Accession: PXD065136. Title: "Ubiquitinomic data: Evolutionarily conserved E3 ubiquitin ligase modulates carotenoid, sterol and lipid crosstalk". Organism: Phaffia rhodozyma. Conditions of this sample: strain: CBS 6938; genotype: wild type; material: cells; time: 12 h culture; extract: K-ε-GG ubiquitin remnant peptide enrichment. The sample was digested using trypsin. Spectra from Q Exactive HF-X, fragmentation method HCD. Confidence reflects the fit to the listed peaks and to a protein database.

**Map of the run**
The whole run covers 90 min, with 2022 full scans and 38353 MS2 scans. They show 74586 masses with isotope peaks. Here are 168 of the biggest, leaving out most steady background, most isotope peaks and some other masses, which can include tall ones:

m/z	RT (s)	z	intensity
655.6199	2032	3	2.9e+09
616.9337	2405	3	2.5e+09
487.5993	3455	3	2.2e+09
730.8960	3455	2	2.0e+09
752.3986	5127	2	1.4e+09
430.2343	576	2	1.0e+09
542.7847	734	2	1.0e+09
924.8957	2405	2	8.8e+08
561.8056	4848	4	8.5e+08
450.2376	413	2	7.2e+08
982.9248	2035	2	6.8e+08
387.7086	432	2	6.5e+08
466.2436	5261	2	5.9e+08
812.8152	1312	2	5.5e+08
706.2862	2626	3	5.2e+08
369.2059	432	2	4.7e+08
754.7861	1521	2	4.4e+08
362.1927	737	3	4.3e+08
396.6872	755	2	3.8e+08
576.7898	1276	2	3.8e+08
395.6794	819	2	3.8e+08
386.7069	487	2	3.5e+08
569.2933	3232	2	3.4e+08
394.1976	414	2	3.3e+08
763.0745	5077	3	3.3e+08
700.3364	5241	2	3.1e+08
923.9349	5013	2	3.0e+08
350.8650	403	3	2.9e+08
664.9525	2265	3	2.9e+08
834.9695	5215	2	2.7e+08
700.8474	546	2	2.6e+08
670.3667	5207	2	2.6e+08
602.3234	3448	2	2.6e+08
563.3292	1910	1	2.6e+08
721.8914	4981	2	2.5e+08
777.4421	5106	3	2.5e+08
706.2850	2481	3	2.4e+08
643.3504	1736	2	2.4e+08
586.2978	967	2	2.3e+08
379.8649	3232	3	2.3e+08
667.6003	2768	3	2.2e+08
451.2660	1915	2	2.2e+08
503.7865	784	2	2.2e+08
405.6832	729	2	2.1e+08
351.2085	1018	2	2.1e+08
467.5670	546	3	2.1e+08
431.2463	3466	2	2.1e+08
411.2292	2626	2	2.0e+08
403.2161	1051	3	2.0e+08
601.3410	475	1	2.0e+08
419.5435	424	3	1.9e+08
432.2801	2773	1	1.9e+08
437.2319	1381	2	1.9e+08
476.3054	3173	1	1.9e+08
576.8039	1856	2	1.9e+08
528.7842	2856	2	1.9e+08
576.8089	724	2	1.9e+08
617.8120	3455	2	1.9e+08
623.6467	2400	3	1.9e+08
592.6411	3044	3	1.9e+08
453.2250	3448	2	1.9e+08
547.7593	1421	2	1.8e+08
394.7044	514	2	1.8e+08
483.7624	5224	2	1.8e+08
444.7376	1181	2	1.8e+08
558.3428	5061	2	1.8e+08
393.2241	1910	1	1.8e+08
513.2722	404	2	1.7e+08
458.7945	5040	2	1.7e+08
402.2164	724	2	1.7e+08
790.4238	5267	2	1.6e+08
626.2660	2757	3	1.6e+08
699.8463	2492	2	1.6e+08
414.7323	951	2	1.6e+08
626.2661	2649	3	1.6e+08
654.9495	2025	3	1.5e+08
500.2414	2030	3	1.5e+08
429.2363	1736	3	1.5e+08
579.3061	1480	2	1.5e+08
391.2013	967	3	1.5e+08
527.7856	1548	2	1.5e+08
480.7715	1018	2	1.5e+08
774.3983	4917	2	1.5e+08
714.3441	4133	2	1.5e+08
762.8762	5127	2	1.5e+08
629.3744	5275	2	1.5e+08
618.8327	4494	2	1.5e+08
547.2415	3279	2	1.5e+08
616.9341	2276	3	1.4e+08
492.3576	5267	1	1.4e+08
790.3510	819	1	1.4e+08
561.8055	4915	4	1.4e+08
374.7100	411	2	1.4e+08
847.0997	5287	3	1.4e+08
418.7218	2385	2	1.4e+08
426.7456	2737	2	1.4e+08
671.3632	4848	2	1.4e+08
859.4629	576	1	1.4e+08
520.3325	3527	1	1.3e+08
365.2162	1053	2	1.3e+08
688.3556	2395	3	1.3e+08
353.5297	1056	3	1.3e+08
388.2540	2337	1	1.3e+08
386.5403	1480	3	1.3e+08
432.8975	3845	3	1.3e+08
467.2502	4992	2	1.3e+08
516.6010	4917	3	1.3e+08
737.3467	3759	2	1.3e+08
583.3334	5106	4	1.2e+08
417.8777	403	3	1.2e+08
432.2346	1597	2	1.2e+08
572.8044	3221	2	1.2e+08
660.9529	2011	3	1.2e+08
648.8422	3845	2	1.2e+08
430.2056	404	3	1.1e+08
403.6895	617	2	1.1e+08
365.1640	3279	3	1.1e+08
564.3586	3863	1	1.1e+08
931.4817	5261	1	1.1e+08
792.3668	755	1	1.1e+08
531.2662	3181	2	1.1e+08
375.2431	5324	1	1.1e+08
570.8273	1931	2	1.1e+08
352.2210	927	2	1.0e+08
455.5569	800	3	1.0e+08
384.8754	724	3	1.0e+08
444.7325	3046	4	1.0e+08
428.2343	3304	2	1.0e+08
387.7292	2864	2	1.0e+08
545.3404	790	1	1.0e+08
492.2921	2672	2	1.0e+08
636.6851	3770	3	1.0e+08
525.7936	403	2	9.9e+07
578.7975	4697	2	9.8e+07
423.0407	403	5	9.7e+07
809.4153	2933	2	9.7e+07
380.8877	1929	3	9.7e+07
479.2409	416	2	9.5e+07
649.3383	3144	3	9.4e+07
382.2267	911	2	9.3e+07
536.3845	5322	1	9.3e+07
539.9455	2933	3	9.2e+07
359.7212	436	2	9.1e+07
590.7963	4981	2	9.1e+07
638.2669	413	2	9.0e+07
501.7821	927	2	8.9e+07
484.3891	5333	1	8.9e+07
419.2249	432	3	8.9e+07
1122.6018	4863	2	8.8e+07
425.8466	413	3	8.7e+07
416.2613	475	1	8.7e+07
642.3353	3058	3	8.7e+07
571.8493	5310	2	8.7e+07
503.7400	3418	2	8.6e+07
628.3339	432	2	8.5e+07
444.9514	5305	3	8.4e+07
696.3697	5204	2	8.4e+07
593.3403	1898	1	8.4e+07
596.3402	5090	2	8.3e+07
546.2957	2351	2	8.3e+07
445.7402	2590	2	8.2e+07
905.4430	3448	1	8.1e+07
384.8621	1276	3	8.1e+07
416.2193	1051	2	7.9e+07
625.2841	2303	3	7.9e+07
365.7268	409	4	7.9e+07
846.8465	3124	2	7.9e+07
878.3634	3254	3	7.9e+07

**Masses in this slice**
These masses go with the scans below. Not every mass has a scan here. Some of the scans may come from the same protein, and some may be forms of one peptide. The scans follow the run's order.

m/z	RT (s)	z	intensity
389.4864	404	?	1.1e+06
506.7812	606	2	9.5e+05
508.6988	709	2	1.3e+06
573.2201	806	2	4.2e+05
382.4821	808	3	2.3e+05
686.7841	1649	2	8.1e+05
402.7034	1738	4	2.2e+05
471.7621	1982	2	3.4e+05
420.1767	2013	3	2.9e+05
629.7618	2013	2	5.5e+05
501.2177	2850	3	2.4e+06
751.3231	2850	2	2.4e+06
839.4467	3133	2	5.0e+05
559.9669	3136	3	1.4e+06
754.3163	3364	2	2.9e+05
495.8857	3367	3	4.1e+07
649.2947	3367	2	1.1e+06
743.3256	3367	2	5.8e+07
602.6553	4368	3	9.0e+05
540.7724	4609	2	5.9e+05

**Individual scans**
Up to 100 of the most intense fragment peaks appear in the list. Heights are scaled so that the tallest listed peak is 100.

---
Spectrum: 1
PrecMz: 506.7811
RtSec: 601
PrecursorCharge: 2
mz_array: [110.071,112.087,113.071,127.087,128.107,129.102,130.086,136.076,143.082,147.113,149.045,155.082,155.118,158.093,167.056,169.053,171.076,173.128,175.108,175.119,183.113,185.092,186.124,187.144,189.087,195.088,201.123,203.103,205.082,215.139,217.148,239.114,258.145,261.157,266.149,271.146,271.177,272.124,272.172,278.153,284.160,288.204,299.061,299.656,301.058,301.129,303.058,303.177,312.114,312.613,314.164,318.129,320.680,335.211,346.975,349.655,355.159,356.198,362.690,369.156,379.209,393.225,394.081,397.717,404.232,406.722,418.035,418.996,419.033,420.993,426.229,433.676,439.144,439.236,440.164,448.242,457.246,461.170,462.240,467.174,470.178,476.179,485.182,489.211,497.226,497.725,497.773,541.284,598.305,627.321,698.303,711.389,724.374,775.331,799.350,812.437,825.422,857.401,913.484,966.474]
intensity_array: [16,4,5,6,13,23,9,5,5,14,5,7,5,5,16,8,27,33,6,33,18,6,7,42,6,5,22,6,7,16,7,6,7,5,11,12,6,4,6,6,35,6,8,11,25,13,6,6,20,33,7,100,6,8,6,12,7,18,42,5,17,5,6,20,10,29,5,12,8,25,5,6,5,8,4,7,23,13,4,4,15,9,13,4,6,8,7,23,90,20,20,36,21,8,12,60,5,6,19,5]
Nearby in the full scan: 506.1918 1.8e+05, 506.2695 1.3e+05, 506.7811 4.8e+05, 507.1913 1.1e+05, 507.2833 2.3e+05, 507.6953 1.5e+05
Hits:
1. VTTLGHTQR (confidence 99%)
From: ATP-dependent 6-phosphofructokinase (A0A0F7SET5, Phaffia rhodozyma)
Peak identities: immonium H at 110.071, immonium R-NH3 at 112.087, y1-NH3 at 158.093, a2 at 173.128, y1 at 175.119, b2-H2O at 183.113, b2 at 201.123, y4 2+ at 271.146, b3-H2O at 284.160, y5 2+ at 299.656, y2 at 303.177, y6 2+ at 356.198, y7-H2O 2+ at 397.717, y7 2+ at 406.722, y8-H2O 2+ at 448.242, y8 2+ at 457.246, prec-H2O 2+ at 497.773, y4 at 541.284, y5 at 598.305, y6 at 711.389, y7 at 812.437, y8 at 913.484

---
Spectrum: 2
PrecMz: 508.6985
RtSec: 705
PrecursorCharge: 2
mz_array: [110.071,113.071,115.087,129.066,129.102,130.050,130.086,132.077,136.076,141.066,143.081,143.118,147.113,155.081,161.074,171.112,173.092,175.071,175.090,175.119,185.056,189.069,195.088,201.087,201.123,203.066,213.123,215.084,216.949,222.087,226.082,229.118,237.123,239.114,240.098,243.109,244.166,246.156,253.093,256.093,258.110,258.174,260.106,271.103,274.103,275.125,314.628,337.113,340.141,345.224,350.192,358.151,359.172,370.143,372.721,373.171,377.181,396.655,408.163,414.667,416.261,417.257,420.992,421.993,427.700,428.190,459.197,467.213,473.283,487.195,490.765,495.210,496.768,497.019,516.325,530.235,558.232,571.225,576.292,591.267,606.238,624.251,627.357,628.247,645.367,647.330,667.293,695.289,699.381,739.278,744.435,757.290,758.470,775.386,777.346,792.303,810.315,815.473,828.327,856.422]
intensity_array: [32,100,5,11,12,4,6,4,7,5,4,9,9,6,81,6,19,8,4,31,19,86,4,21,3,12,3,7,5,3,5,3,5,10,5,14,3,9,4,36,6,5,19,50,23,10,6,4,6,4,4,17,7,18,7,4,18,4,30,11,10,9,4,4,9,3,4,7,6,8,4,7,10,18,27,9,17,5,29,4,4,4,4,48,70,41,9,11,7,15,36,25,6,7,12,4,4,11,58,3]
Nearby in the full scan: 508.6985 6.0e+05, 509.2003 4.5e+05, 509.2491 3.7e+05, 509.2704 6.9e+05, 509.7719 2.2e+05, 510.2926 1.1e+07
Hits:
1. GMAEGYHHD (confidence 99%)
From: ATP-dependent 6-phosphofructokinase (A0A0F7SET5, Phaffia rhodozyma)
Peak identities: immonium H at 110.071, immonium Y at 136.076, a2 at 161.074, b2 at 189.069, int AEG-H2O at 240.098, y2-H2O at 253.093, int AEG at 258.110, b3 at 260.106, y2 at 271.103, y5 2+ at 314.628, int GYH at 358.151, y6-H2O 2+ at 370.143, y3 at 408.163, y7 2+ at 414.667, int EGYH at 487.195, int GYHH at 495.210, y4 at 571.225, y5 at 628.247, y6-H2O at 739.278, y6 at 757.290, y7-H2O at 810.315, y7 at 828.327

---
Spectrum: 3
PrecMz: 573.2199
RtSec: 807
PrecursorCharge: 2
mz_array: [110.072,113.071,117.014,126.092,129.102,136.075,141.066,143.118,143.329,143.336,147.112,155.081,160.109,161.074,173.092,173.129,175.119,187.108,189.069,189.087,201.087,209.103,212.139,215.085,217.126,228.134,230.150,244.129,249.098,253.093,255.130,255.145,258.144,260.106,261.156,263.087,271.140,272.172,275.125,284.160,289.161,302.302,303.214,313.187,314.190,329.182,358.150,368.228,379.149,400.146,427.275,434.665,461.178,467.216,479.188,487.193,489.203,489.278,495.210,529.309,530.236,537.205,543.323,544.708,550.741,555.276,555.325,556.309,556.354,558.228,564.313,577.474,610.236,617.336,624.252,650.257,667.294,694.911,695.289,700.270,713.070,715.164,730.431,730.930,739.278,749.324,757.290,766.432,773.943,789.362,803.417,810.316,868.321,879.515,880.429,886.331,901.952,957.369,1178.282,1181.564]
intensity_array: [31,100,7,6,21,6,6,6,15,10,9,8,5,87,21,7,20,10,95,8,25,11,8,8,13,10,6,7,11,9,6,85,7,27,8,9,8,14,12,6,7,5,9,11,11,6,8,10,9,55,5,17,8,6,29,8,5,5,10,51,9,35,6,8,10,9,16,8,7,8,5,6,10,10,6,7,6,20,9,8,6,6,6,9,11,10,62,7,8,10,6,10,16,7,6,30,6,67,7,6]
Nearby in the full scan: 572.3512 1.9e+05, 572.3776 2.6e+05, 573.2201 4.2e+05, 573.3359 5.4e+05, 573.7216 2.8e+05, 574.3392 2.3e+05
Against scan 2, this peptide measures about 129.04 Da heavier. Recurring here: scan 2's b2 and b3. Moved by the same mass, divided by the ion's charge: that scan's y2 to 400.146 (y3 here), y3 to 537.205 (y4 here), y4 to 700.270 (y5 here), y5 to 757.290 (y6 here), y5 2+ to 379.149 (y6 2+ here).
Hits:
1. GMAEGYHHDE (confidence 99%)
From: ATP-dependent 6-phosphofructokinase (A0A0F7SET5, Phaffia rhodozyma)
Peak identities: immonium H at 110.072, immonium Y at 136.075, a2 at 161.074, b2 at 189.069, b3 at 260.106, y2 at 263.087, int GYH at 358.150, y6 2+ at 379.149, y3 at 400.146, y7-H2O 2+ at 434.665, y8 2+ at 479.188, int EGYH at 487.193, int GYHH at 495.210, y4 at 537.205, y9 2+ at 544.708, y5 at 700.270, y6-H2O at 739.278, y6 at 757.290, y7-H2O at 868.321, y7 at 886.331, y8 at 957.369

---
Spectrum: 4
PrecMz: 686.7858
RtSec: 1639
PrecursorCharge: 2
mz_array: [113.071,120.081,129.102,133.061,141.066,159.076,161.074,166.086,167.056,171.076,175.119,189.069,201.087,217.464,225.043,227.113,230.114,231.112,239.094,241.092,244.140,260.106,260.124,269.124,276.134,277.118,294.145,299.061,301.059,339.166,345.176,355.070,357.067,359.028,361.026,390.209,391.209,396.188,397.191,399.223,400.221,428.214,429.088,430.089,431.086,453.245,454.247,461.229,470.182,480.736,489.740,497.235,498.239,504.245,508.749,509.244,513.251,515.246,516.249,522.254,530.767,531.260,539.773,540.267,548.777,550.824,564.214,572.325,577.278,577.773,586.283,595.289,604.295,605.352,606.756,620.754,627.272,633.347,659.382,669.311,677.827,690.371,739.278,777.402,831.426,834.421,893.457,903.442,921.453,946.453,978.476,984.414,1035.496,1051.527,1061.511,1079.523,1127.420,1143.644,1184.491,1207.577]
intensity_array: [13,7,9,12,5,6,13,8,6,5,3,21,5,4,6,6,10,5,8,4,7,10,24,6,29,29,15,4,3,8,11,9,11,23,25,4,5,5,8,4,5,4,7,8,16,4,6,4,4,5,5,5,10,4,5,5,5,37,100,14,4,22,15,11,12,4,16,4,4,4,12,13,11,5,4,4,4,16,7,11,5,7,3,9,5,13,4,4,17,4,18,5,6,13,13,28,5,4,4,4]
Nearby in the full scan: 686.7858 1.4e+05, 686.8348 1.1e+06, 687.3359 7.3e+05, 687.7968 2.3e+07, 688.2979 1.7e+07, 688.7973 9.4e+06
Hits:
1. GMAEGYHHDELN (confidence 45%)
2. something else (confidence 55%)
From: ATP-dependent 6-phosphofructokinase (A0A0F7SET5, Phaffia rhodozyma), if the peptide is right
Peak identities: y1 at 133.061, a2 at 161.074, b2 at 189.069, b3 at 260.106, b10 2+ at 564.214, b11 2+ at 620.754, y5 at 627.272, y8 at 984.414, b10 at 1127.420, y10 at 1184.491

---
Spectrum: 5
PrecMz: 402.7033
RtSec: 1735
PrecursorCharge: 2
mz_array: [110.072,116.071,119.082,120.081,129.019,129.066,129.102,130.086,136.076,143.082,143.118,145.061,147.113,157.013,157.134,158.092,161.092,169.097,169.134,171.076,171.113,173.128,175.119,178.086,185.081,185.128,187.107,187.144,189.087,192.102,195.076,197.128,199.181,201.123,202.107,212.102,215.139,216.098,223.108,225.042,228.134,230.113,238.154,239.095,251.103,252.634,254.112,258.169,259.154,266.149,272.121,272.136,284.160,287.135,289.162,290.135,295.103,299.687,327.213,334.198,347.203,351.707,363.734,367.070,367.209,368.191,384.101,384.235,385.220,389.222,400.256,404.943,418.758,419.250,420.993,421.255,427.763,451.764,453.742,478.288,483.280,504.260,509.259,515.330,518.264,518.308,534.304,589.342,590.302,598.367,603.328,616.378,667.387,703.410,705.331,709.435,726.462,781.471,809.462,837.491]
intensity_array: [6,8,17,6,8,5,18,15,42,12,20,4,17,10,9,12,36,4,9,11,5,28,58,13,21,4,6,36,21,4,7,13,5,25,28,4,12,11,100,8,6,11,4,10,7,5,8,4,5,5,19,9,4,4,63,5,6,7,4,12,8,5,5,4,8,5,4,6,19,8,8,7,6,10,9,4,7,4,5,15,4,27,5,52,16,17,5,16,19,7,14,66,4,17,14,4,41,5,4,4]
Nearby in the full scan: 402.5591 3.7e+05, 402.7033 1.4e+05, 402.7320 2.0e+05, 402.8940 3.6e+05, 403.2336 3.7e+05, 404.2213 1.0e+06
Hits:
1. VDGWATR (confidence 70%)
2. something else (confidence 30%)
From: ATP-dependent 6-phosphofructokinase (A0A0F7SET5, Phaffia rhodozyma), if the peptide is right
Peak identities: y1-NH3 at 158.092, y1 at 175.119, a2 at 187.107, b3-H2O at 254.112, b3 at 272.121, y3 at 347.203, y5 at 590.302, y6 at 705.331

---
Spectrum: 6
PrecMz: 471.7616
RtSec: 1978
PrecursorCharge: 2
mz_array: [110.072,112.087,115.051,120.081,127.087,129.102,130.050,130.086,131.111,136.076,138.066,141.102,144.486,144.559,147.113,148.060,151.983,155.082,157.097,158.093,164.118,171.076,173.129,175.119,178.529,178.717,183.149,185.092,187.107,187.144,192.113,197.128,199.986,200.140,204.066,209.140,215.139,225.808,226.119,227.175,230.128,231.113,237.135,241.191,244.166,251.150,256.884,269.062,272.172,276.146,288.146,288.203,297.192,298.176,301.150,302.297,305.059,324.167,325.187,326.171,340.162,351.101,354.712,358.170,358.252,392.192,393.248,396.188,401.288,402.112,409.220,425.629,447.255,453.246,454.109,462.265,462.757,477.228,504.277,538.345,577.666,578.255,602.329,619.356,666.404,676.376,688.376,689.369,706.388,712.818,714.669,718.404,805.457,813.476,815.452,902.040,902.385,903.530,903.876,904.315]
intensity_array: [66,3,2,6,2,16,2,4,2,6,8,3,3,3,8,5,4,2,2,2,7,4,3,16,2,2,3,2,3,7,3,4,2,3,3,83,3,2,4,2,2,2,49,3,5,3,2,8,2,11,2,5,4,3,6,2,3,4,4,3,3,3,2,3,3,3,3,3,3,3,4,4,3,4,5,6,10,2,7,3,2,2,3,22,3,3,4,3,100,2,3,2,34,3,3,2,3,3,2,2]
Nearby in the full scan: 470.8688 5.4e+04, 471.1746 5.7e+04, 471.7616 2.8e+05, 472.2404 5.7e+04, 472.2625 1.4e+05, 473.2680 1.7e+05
Hits:
1. HVSPIFSR (confidence 99%)
From: RING-type E3 ubiquitin transferase (A0A0F7SMH7, Phaffia rhodozyma)
Peak identities: immonium H at 110.072, immonium R-NH3 at 112.087, immonium F at 120.081, int SP-CO at 157.097, y1-NH3 at 158.093, y1 at 175.119, int SP at 185.092, int VS at 187.107, a2 at 209.140, b2 at 237.135, int SPI at 298.176, b3 at 324.167, y3-NH3 at 392.192, y3 at 409.220, prec-H2O 2+ at 462.757, y5-NH3 at 602.329, y5 at 619.356, y6-H2O at 688.376, y6 at 706.388, y7 at 805.457

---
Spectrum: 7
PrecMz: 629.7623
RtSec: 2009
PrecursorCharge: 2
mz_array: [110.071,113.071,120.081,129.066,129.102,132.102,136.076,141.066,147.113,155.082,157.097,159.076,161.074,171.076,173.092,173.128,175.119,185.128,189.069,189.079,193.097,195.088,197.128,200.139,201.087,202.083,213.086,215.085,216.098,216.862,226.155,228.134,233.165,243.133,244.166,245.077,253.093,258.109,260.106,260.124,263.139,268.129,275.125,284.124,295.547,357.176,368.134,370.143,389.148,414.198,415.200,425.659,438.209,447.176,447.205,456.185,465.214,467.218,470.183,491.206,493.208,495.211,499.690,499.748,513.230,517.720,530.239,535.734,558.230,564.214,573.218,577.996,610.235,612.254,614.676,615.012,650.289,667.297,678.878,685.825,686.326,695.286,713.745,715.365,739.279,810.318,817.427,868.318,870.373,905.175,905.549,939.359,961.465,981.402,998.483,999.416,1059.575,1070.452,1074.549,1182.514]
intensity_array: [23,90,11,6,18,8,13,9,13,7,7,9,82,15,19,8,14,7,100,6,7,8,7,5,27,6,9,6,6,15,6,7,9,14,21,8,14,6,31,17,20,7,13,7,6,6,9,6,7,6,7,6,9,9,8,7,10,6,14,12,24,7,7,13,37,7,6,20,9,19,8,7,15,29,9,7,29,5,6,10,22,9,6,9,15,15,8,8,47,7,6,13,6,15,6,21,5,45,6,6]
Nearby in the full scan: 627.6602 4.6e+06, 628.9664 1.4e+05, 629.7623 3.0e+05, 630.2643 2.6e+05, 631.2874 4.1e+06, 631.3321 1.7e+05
Relative to scan 3, the neutral mass is about 113.08 Da heavier. The peaks in common include scan 3's b2 and b3. Shifted by that mass: that scan's y3 to 513.230 (y4 here), y4 to 650.289 (y5 here), y6 to 870.373 (y7 here), y7 to 999.416 (y8 here), y8 to 1070.452 (y9 here).
Hits:
1. GMAEGYHHDEL (confidence 99%)
From: ATP-dependent 6-phosphofructokinase (A0A0F7SET5, Phaffia rhodozyma)
Peak identities: immonium H at 110.071, y1 at 132.102, immonium Y at 136.076, a2 at 161.074, b2 at 189.069, y2-H2O at 243.133, int AEG at 258.109, b3 at 260.106, b4 at 389.148, y8-H2O 2+ at 491.206, int GYHH at 495.211, b9 2+ at 499.690, y4 at 513.230, y9 2+ at 535.734, b10 2+ at 564.214, y5 at 650.289, y7 at 870.373, y8-H2O at 981.402, y8 at 999.416, y9 at 1070.452

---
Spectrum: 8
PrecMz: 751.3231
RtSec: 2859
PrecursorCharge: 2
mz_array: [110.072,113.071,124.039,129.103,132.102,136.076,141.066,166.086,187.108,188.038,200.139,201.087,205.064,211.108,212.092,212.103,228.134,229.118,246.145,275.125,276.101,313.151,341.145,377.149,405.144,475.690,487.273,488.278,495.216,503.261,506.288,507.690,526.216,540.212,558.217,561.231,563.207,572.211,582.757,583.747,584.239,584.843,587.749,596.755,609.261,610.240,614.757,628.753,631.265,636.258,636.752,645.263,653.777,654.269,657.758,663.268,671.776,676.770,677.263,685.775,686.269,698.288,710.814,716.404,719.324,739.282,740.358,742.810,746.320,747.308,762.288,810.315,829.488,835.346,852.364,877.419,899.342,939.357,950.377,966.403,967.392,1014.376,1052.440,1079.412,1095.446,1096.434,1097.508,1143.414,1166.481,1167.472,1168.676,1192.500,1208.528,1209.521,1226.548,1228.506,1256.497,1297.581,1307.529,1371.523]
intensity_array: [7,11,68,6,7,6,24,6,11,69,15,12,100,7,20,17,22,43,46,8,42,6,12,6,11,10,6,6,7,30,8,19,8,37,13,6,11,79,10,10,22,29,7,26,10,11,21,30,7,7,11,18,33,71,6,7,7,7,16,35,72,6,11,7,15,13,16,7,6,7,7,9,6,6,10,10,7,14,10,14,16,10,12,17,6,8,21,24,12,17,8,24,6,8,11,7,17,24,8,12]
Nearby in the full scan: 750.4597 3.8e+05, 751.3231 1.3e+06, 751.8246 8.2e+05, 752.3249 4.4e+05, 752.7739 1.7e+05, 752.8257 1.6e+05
Hits:
1. GM[Oxidation]AEGYHHDELNL (confidence 99%)
From: ATP-dependent 6-phosphofructokinase (A0A0F7SET5, Phaffia rhodozyma)
Peak identities: immonium H at 110.072, y1 at 132.102, immonium Y at 136.076, b2-CH4SO at 141.066, b2 at 205.064, b3-CH4SO at 212.103, y2-H2O at 228.134, y2-NH3 at 229.118, y2 at 246.145, b3 at 276.101, b4-CH4SO at 341.145, a4 at 377.149, b4 at 405.144, int HDEL at 495.216, b9 2+ at 507.690, b6-CH4SO at 561.231, b10-H2O 2+ at 563.207, b10 2+ at 572.211, b11 2+ at 628.753, b12-H2O 2+ at 676.770, b12-NH3 2+ at 677.263, b12 2+ at 685.775, b7-CH4SO at 698.288, prec-CH4SO 2+ at 719.324, y6 at 740.358, prec-NH3 2+ at 742.810, b7 at 762.288, b8-CH4SO at 835.346, y7 at 877.419, b8 at 899.342, b9-CH4SO at 950.377, b9 at 1014.376, b10-CH4SO at 1079.412, y9 at 1097.508, b10 at 1143.414, b11-CH4SO at 1192.500, y10-H2O at 1208.528, y10-NH3 at 1209.521, y10 at 1226.548, a11 at 1228.506, b11 at 1256.497, y11 at 1297.581

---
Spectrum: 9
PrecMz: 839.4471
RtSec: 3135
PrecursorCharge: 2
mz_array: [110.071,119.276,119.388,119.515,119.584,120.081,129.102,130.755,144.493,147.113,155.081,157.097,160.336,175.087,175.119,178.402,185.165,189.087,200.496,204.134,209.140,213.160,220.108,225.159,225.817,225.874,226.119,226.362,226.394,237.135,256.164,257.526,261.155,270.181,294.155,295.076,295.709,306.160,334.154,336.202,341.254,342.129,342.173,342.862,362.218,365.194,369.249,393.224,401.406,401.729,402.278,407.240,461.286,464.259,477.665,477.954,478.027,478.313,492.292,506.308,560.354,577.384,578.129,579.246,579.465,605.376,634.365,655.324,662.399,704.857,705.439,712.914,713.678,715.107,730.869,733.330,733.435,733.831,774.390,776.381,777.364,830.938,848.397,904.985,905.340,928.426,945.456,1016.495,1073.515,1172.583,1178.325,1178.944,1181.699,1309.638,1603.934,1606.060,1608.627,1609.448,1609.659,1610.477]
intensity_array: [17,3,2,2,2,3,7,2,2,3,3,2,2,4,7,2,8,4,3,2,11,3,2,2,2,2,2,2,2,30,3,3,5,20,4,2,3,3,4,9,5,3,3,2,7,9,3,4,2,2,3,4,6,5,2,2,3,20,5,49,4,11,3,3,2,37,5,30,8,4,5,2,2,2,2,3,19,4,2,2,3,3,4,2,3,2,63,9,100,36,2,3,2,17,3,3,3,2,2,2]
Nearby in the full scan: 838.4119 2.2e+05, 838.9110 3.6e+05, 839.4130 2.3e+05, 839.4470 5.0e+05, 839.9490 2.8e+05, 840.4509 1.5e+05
Hits:
1. VGIVHVGAPAGGMNAATR (confidence 99%)
From: ATP-dependent 6-phosphofructokinase (A0A0F7SET5, Phaffia rhodozyma)
Peak identities: immonium H at 110.071, a2 at 129.102, b2 at 157.097, y1 at 175.119, int IV-CO at 185.165, int VH-CO at 209.140, int IV at 213.160, int GAP at 226.119, int VH at 237.135, b3 at 270.181, int HVG at 294.155, int VHV at 336.202, a4 at 341.254, int HVGA at 365.194, b4 at 369.249, int VHVG at 393.224, int GIVH at 407.240, a5 at 478.313, b5 at 506.308, a6 at 577.384, b6 at 605.376, y14 2+ at 655.324, b7 at 662.399, y15 2+ at 704.857, a8 at 705.439, b8 at 733.435, y8 at 777.364, prec-NH3 2+ at 830.938, y9 at 848.397, y10-NH3 at 928.426, y10 at 945.456, y11 at 1016.495, y12 at 1073.515, y13 at 1172.583, y14 at 1309.638

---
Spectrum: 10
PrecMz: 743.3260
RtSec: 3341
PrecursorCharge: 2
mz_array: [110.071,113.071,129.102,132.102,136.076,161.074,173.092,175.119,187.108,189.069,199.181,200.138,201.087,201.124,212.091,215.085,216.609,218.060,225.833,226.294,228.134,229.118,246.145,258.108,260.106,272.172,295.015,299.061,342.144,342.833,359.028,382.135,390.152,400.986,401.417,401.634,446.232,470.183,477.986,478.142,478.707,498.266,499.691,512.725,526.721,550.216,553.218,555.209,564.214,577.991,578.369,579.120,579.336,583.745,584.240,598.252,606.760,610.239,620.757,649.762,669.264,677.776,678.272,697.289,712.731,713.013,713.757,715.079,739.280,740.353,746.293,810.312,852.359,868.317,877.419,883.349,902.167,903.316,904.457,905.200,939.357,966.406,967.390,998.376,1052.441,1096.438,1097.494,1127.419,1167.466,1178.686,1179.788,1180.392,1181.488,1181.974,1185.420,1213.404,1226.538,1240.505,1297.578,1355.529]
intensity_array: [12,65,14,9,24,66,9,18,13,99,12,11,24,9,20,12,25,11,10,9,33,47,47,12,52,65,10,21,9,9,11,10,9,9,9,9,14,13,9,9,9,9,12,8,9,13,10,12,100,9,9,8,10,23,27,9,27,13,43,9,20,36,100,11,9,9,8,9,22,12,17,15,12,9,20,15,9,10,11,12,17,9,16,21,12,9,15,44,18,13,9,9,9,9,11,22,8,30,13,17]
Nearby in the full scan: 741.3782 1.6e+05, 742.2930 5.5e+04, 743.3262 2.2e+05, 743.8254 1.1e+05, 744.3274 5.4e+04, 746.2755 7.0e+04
Compared with scan 8, the neutral mass is about 15.99 Da lighter. Recurring here: that scan's y1, y2, y6, y7, y9, y10 and y11. Shifted by that mass: that scan's b2 to 189.069, b3 to 260.106, b7 to 746.293, b8 to 883.349, b9 to 998.376.
Hits:
1. GMAEGYHHDELNL (confidence 99%)
From: ATP-dependent 6-phosphofructokinase (A0A0F7SET5, Phaffia rhodozyma)
Peak identities: immonium H at 110.071, y1 at 132.102, immonium Y at 136.076, a2 at 161.074, int AE-CO at 173.092, b2 at 189.069, int AE at 201.087, y2-H2O at 228.134, y2-NH3 at 229.118, y2 at 246.145, int AEG at 258.108, b3 at 260.106, int HDE at 382.135, int HHD at 390.152, b9 2+ at 499.691, int YHHD at 553.218, b10-H2O 2+ at 555.209, b10 2+ at 564.214, b11 2+ at 620.757, b12-NH3 2+ at 669.264, b12 2+ at 677.776, y6 at 740.353, b7 at 746.293, y7 at 877.419, b8 at 883.349, b9 at 998.376, y9 at 1097.494, b10 at 1127.419, y10 at 1226.538, b11 at 1240.505, y11 at 1297.578

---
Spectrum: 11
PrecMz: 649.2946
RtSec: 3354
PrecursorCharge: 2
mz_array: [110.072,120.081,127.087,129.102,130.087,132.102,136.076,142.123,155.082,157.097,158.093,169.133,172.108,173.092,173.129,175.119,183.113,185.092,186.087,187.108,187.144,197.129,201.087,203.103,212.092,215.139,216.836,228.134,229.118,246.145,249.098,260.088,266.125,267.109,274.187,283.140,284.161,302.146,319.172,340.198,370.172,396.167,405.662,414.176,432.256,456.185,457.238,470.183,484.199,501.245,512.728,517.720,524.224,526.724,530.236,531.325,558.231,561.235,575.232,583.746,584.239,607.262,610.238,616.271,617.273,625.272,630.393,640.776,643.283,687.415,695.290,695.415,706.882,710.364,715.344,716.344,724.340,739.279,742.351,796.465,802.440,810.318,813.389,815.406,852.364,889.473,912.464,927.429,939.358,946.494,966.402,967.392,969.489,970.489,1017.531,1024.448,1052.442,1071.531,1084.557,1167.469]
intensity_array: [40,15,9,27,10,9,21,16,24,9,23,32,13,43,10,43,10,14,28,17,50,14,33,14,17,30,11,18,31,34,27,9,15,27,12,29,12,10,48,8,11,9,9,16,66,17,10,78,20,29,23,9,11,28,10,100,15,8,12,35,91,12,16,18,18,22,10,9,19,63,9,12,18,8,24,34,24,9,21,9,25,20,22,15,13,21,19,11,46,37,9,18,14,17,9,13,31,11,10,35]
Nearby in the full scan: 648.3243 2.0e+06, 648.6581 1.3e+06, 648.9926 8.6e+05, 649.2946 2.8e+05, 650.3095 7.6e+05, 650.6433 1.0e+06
Against scan 10, this peptide measures about 188.06 Da lighter. The two peak together, so the shorter may have broken off the longer in the ion source. Recurring here: that scan's y1 and y2. Shifted by that mass, divided by the ion's charge: that scan's b7 to 558.231 (b5 here), b8 to 695.290 (b6 here), b9 to 810.318 (b7 here), b9 2+ to 405.662 (b7 2+ here), b10 to 939.358 (b8 here).
Hits:
1. AEGYHHDELNL (confidence 99%)
From: ATP-dependent 6-phosphofructokinase (A0A0F7SET5, Phaffia rhodozyma)
Peak identities: immonium H at 110.072, y1 at 132.102, immonium Y at 136.076, a2 at 173.092, b2 at 201.087, y2-H2O at 228.134, y2-NH3 at 229.118, y2 at 246.145, b7 2+ at 405.662, b8 2+ at 470.183, b9-H2O 2+ at 517.720, b9 2+ at 526.724, a5 at 530.236, b5 at 558.231, b10-NH3 2+ at 575.232, b10 2+ at 583.746, prec-NH3 2+ at 640.776, b6 at 695.290, b7 at 810.318, b8 at 939.358, a9 at 1024.448, b9 at 1052.442

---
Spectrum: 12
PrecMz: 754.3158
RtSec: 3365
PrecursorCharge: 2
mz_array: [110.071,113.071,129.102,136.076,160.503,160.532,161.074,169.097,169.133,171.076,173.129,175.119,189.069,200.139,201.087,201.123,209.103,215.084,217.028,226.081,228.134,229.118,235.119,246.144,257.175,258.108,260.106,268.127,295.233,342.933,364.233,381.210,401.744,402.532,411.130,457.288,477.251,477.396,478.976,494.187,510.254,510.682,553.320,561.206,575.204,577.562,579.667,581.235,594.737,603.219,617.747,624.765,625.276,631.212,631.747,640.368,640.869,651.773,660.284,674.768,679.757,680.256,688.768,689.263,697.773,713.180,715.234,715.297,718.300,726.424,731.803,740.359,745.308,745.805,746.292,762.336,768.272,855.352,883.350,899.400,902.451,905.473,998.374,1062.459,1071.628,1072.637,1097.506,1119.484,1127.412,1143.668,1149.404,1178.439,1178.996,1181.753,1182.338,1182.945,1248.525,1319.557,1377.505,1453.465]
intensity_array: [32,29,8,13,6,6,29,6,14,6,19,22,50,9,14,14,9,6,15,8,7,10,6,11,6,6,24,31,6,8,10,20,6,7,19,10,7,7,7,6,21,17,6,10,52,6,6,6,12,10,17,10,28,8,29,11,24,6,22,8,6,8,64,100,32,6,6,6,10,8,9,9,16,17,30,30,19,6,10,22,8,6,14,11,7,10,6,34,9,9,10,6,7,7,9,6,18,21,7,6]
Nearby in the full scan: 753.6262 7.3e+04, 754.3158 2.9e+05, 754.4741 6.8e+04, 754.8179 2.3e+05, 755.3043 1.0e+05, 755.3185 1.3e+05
Against scan 10, the neutral mass is about 21.98 Da heavier. Recurring here: that scan's b2, b3, b7, b8, b9 and y2. Moved by the same mass, divided by the ion's charge: scan 10's b10 to 1149.404, b10 2+ to 575.204, b11 2+ to 631.747, b12 2+ to 688.768, y6 to 762.336.
Hits:
1. GMAEGYHHDELNL with a sodium ion in place of a proton (+21.982 Da); the site is not settled (confidence 90%)
From: ATP-dependent 6-phosphofructokinase (A0A0F7SET5, Phaffia rhodozyma)
Peak identities: immonium H at 110.071, immonium Y at 136.076, a2 at 161.074, b2 at 189.069, int AE at 201.087, y2-H2O at 228.134, y2-NH3 at 229.118, y2 at 246.144, int AEG at 258.108, b3 at 260.106, int DE[Cation:Na]LN at 494.187, y4 at 510.254, b10 2+ at 575.204, y10 2+ at 624.765, y5 at 625.276, b11 2+ at 631.747, y11-NH3 2+ at 651.773, y11 2+ at 660.284, b12-H2O 2+ at 679.757, b12-NH3 2+ at 680.256, b12 2+ at 688.768, a7 at 718.300, prec-H2O 2+ at 745.308, prec-NH3 2+ at 745.805, b7 at 746.292, y6 at 762.336, a8 at 855.352, b8 at 883.350, y7 at 899.400, b9 at 998.374, y8 at 1062.459, y9 at 1119.484, b10 at 1149.404, y10 at 1248.525, y11 at 1319.557

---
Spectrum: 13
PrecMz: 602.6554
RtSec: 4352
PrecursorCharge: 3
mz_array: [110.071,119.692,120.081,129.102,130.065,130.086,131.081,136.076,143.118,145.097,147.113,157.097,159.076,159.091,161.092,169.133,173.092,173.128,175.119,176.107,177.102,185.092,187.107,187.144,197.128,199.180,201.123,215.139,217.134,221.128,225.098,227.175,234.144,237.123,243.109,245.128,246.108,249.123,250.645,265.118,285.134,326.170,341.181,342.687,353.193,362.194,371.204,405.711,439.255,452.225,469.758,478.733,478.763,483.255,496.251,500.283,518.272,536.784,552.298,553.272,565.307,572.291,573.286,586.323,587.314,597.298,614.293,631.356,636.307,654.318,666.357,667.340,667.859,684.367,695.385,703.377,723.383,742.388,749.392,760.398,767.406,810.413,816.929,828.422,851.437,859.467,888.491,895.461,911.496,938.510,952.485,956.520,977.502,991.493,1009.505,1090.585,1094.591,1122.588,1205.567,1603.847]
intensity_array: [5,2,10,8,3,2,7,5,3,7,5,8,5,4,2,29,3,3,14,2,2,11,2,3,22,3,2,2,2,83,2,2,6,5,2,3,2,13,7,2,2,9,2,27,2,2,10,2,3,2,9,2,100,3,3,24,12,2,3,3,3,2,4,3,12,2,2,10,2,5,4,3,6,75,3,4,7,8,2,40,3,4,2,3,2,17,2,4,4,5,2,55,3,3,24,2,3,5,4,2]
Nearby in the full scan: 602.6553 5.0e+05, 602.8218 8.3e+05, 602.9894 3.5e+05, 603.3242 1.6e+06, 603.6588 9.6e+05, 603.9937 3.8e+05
Hits:
1. SASLGHTLQGGIPSPLDR (confidence 98%)
From: ATP-dependent 6-phosphofructokinase (A0A0F7SET5, Phaffia rhodozyma)
Peak identities: immonium H at 110.071, a2 at 131.081, b2 at 159.076, y1 at 175.119, int QGG at 243.109, b3 at 246.108, y4 2+ at 250.645, int PLD at 326.170, b4-H2O at 341.181, y6 2+ at 342.687, y4-NH3 at 483.255, b11-H2O 2+ at 496.251, y4 at 500.283, b6 at 553.272, y5 at 587.314, b7-H2O at 636.307, b7 at 654.318, y6-H2O at 666.357, y6-NH3 at 667.340, y6 at 684.367, b8-H2O at 749.392, b8 at 767.406, b9 at 895.461, y9 at 911.496, b10 at 952.485, b11-H2O at 991.493, b11 at 1009.505, a12 at 1094.591, b12 at 1122.588
Probable co-eluting peptide: TFPVEIFHSK (2+), giving y1 at 147.113, y2 at 234.144, b2 at 249.123, y3 at 371.204, y4 at 518.272, y5 at 631.356, y6 at 760.398, y7 at 859.467, y8 at 956.520

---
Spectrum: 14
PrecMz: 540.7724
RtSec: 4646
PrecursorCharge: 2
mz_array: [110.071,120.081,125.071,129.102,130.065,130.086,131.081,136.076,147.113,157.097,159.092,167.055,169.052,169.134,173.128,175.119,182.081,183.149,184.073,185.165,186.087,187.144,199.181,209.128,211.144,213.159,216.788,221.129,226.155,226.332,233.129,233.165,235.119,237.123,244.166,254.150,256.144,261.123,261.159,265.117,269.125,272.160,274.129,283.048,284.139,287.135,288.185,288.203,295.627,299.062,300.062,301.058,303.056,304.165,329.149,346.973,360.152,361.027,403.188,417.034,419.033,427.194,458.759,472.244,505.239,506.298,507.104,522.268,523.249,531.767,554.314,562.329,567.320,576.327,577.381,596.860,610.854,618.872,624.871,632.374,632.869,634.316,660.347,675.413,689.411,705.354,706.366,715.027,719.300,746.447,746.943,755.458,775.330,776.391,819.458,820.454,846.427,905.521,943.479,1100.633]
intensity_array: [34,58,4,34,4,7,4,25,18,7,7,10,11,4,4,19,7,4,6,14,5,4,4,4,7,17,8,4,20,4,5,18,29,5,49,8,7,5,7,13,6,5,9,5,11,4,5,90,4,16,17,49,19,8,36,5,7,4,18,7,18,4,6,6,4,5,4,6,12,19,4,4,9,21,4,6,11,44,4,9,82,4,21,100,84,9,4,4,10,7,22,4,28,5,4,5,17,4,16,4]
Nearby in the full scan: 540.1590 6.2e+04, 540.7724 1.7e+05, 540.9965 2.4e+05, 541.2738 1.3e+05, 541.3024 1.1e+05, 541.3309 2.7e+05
Hits:
1. HPWWADIR (confidence 99%)
From: ATP-dependent 6-phosphofructokinase (A0A0F7SET5, Phaffia rhodozyma)
Peak identities: immonium H at 110.071, immonium W at 159.092, y1 at 175.119, b2 at 235.119, y2 at 288.203, b3-H2O at 403.188, y7 2+ at 472.244, prec-H2O 2+ at 531.767, y5 at 660.347, b6-H2O at 775.330, y6 at 846.427, y7 at 943.479

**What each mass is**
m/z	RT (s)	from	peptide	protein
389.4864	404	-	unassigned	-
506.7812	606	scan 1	VTTLGHTQR	ATP-dependent 6-phosphofructokinase (A0A0F7SET5)
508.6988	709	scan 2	GMAEGYHHD	ATP-dependent 6-phosphofructokinase (A0A0F7SET5)
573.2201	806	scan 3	GMAEGYHHDE	ATP-dependent 6-phosphofructokinase (A0A0F7SET5)
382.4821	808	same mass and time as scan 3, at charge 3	GMAEGYHHDE	ATP-dependent 6-phosphofructokinase (A0A0F7SET5)
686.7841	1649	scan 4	GMAEGYHHDELN (only a guess)	ATP-dependent 6-phosphofructokinase (A0A0F7SET5), if the peptide is right
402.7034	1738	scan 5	VDGWATR (uncertain)	ATP-dependent 6-phosphofructokinase (A0A0F7SET5), if the peptide is right
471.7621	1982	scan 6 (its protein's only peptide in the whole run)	HVSPIFSR	RING-type E3 ubiquitin transferase (A0A0F7SMH7) (rests on one peptide)
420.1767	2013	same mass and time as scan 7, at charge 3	GMAEGYHHDEL	ATP-dependent 6-phosphofructokinase (A0A0F7SET5)
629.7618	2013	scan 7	GMAEGYHHDEL	ATP-dependent 6-phosphofructokinase (A0A0F7SET5)
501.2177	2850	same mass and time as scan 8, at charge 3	GM[Oxidation]AEGYHHDELNL	ATP-dependent 6-phosphofructokinase (A0A0F7SET5)
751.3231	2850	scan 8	GM[Oxidation]AEGYHHDELNL	ATP-dependent 6-phosphofructokinase (A0A0F7SET5)
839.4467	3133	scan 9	VGIVHVGAPAGGMNAATR	ATP-dependent 6-phosphofructokinase (A0A0F7SET5)
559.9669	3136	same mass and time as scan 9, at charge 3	VGIVHVGAPAGGMNAATR	ATP-dependent 6-phosphofructokinase (A0A0F7SET5)
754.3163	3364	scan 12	GMAEGYHHDELNL + a sodium ion in place of a proton (+21.982 Da) (site open)	ATP-dependent 6-phosphofructokinase (A0A0F7SET5)
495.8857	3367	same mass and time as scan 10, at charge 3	GMAEGYHHDELNL	ATP-dependent 6-phosphofructokinase (A0A0F7SET5)
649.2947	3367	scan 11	AEGYHHDELNL	ATP-dependent 6-phosphofructokinase (A0A0F7SET5)
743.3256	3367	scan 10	GMAEGYHHDELNL	ATP-dependent 6-phosphofructokinase (A0A0F7SET5)
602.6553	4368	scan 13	SASLGHTLQGGIPSPLDR	ATP-dependent 6-phosphofructokinase (A0A0F7SET5)
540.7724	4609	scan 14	HPWWADIR	ATP-dependent 6-phosphofructokinase (A0A0F7SET5)

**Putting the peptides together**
- Scans 1, 2, 3, 7, 8, 9, 10, 11, 12, 13 and 14: 9 peptides of ATP-dependent 6-phosphofructokinase (A0A0F7SET5, Phaffia rhodozyma). These scans cover residues 375-383, 489-506, 746-763, 838-845 and 856-868 of its 868 residues. Scans 4 and 5 may belong here too.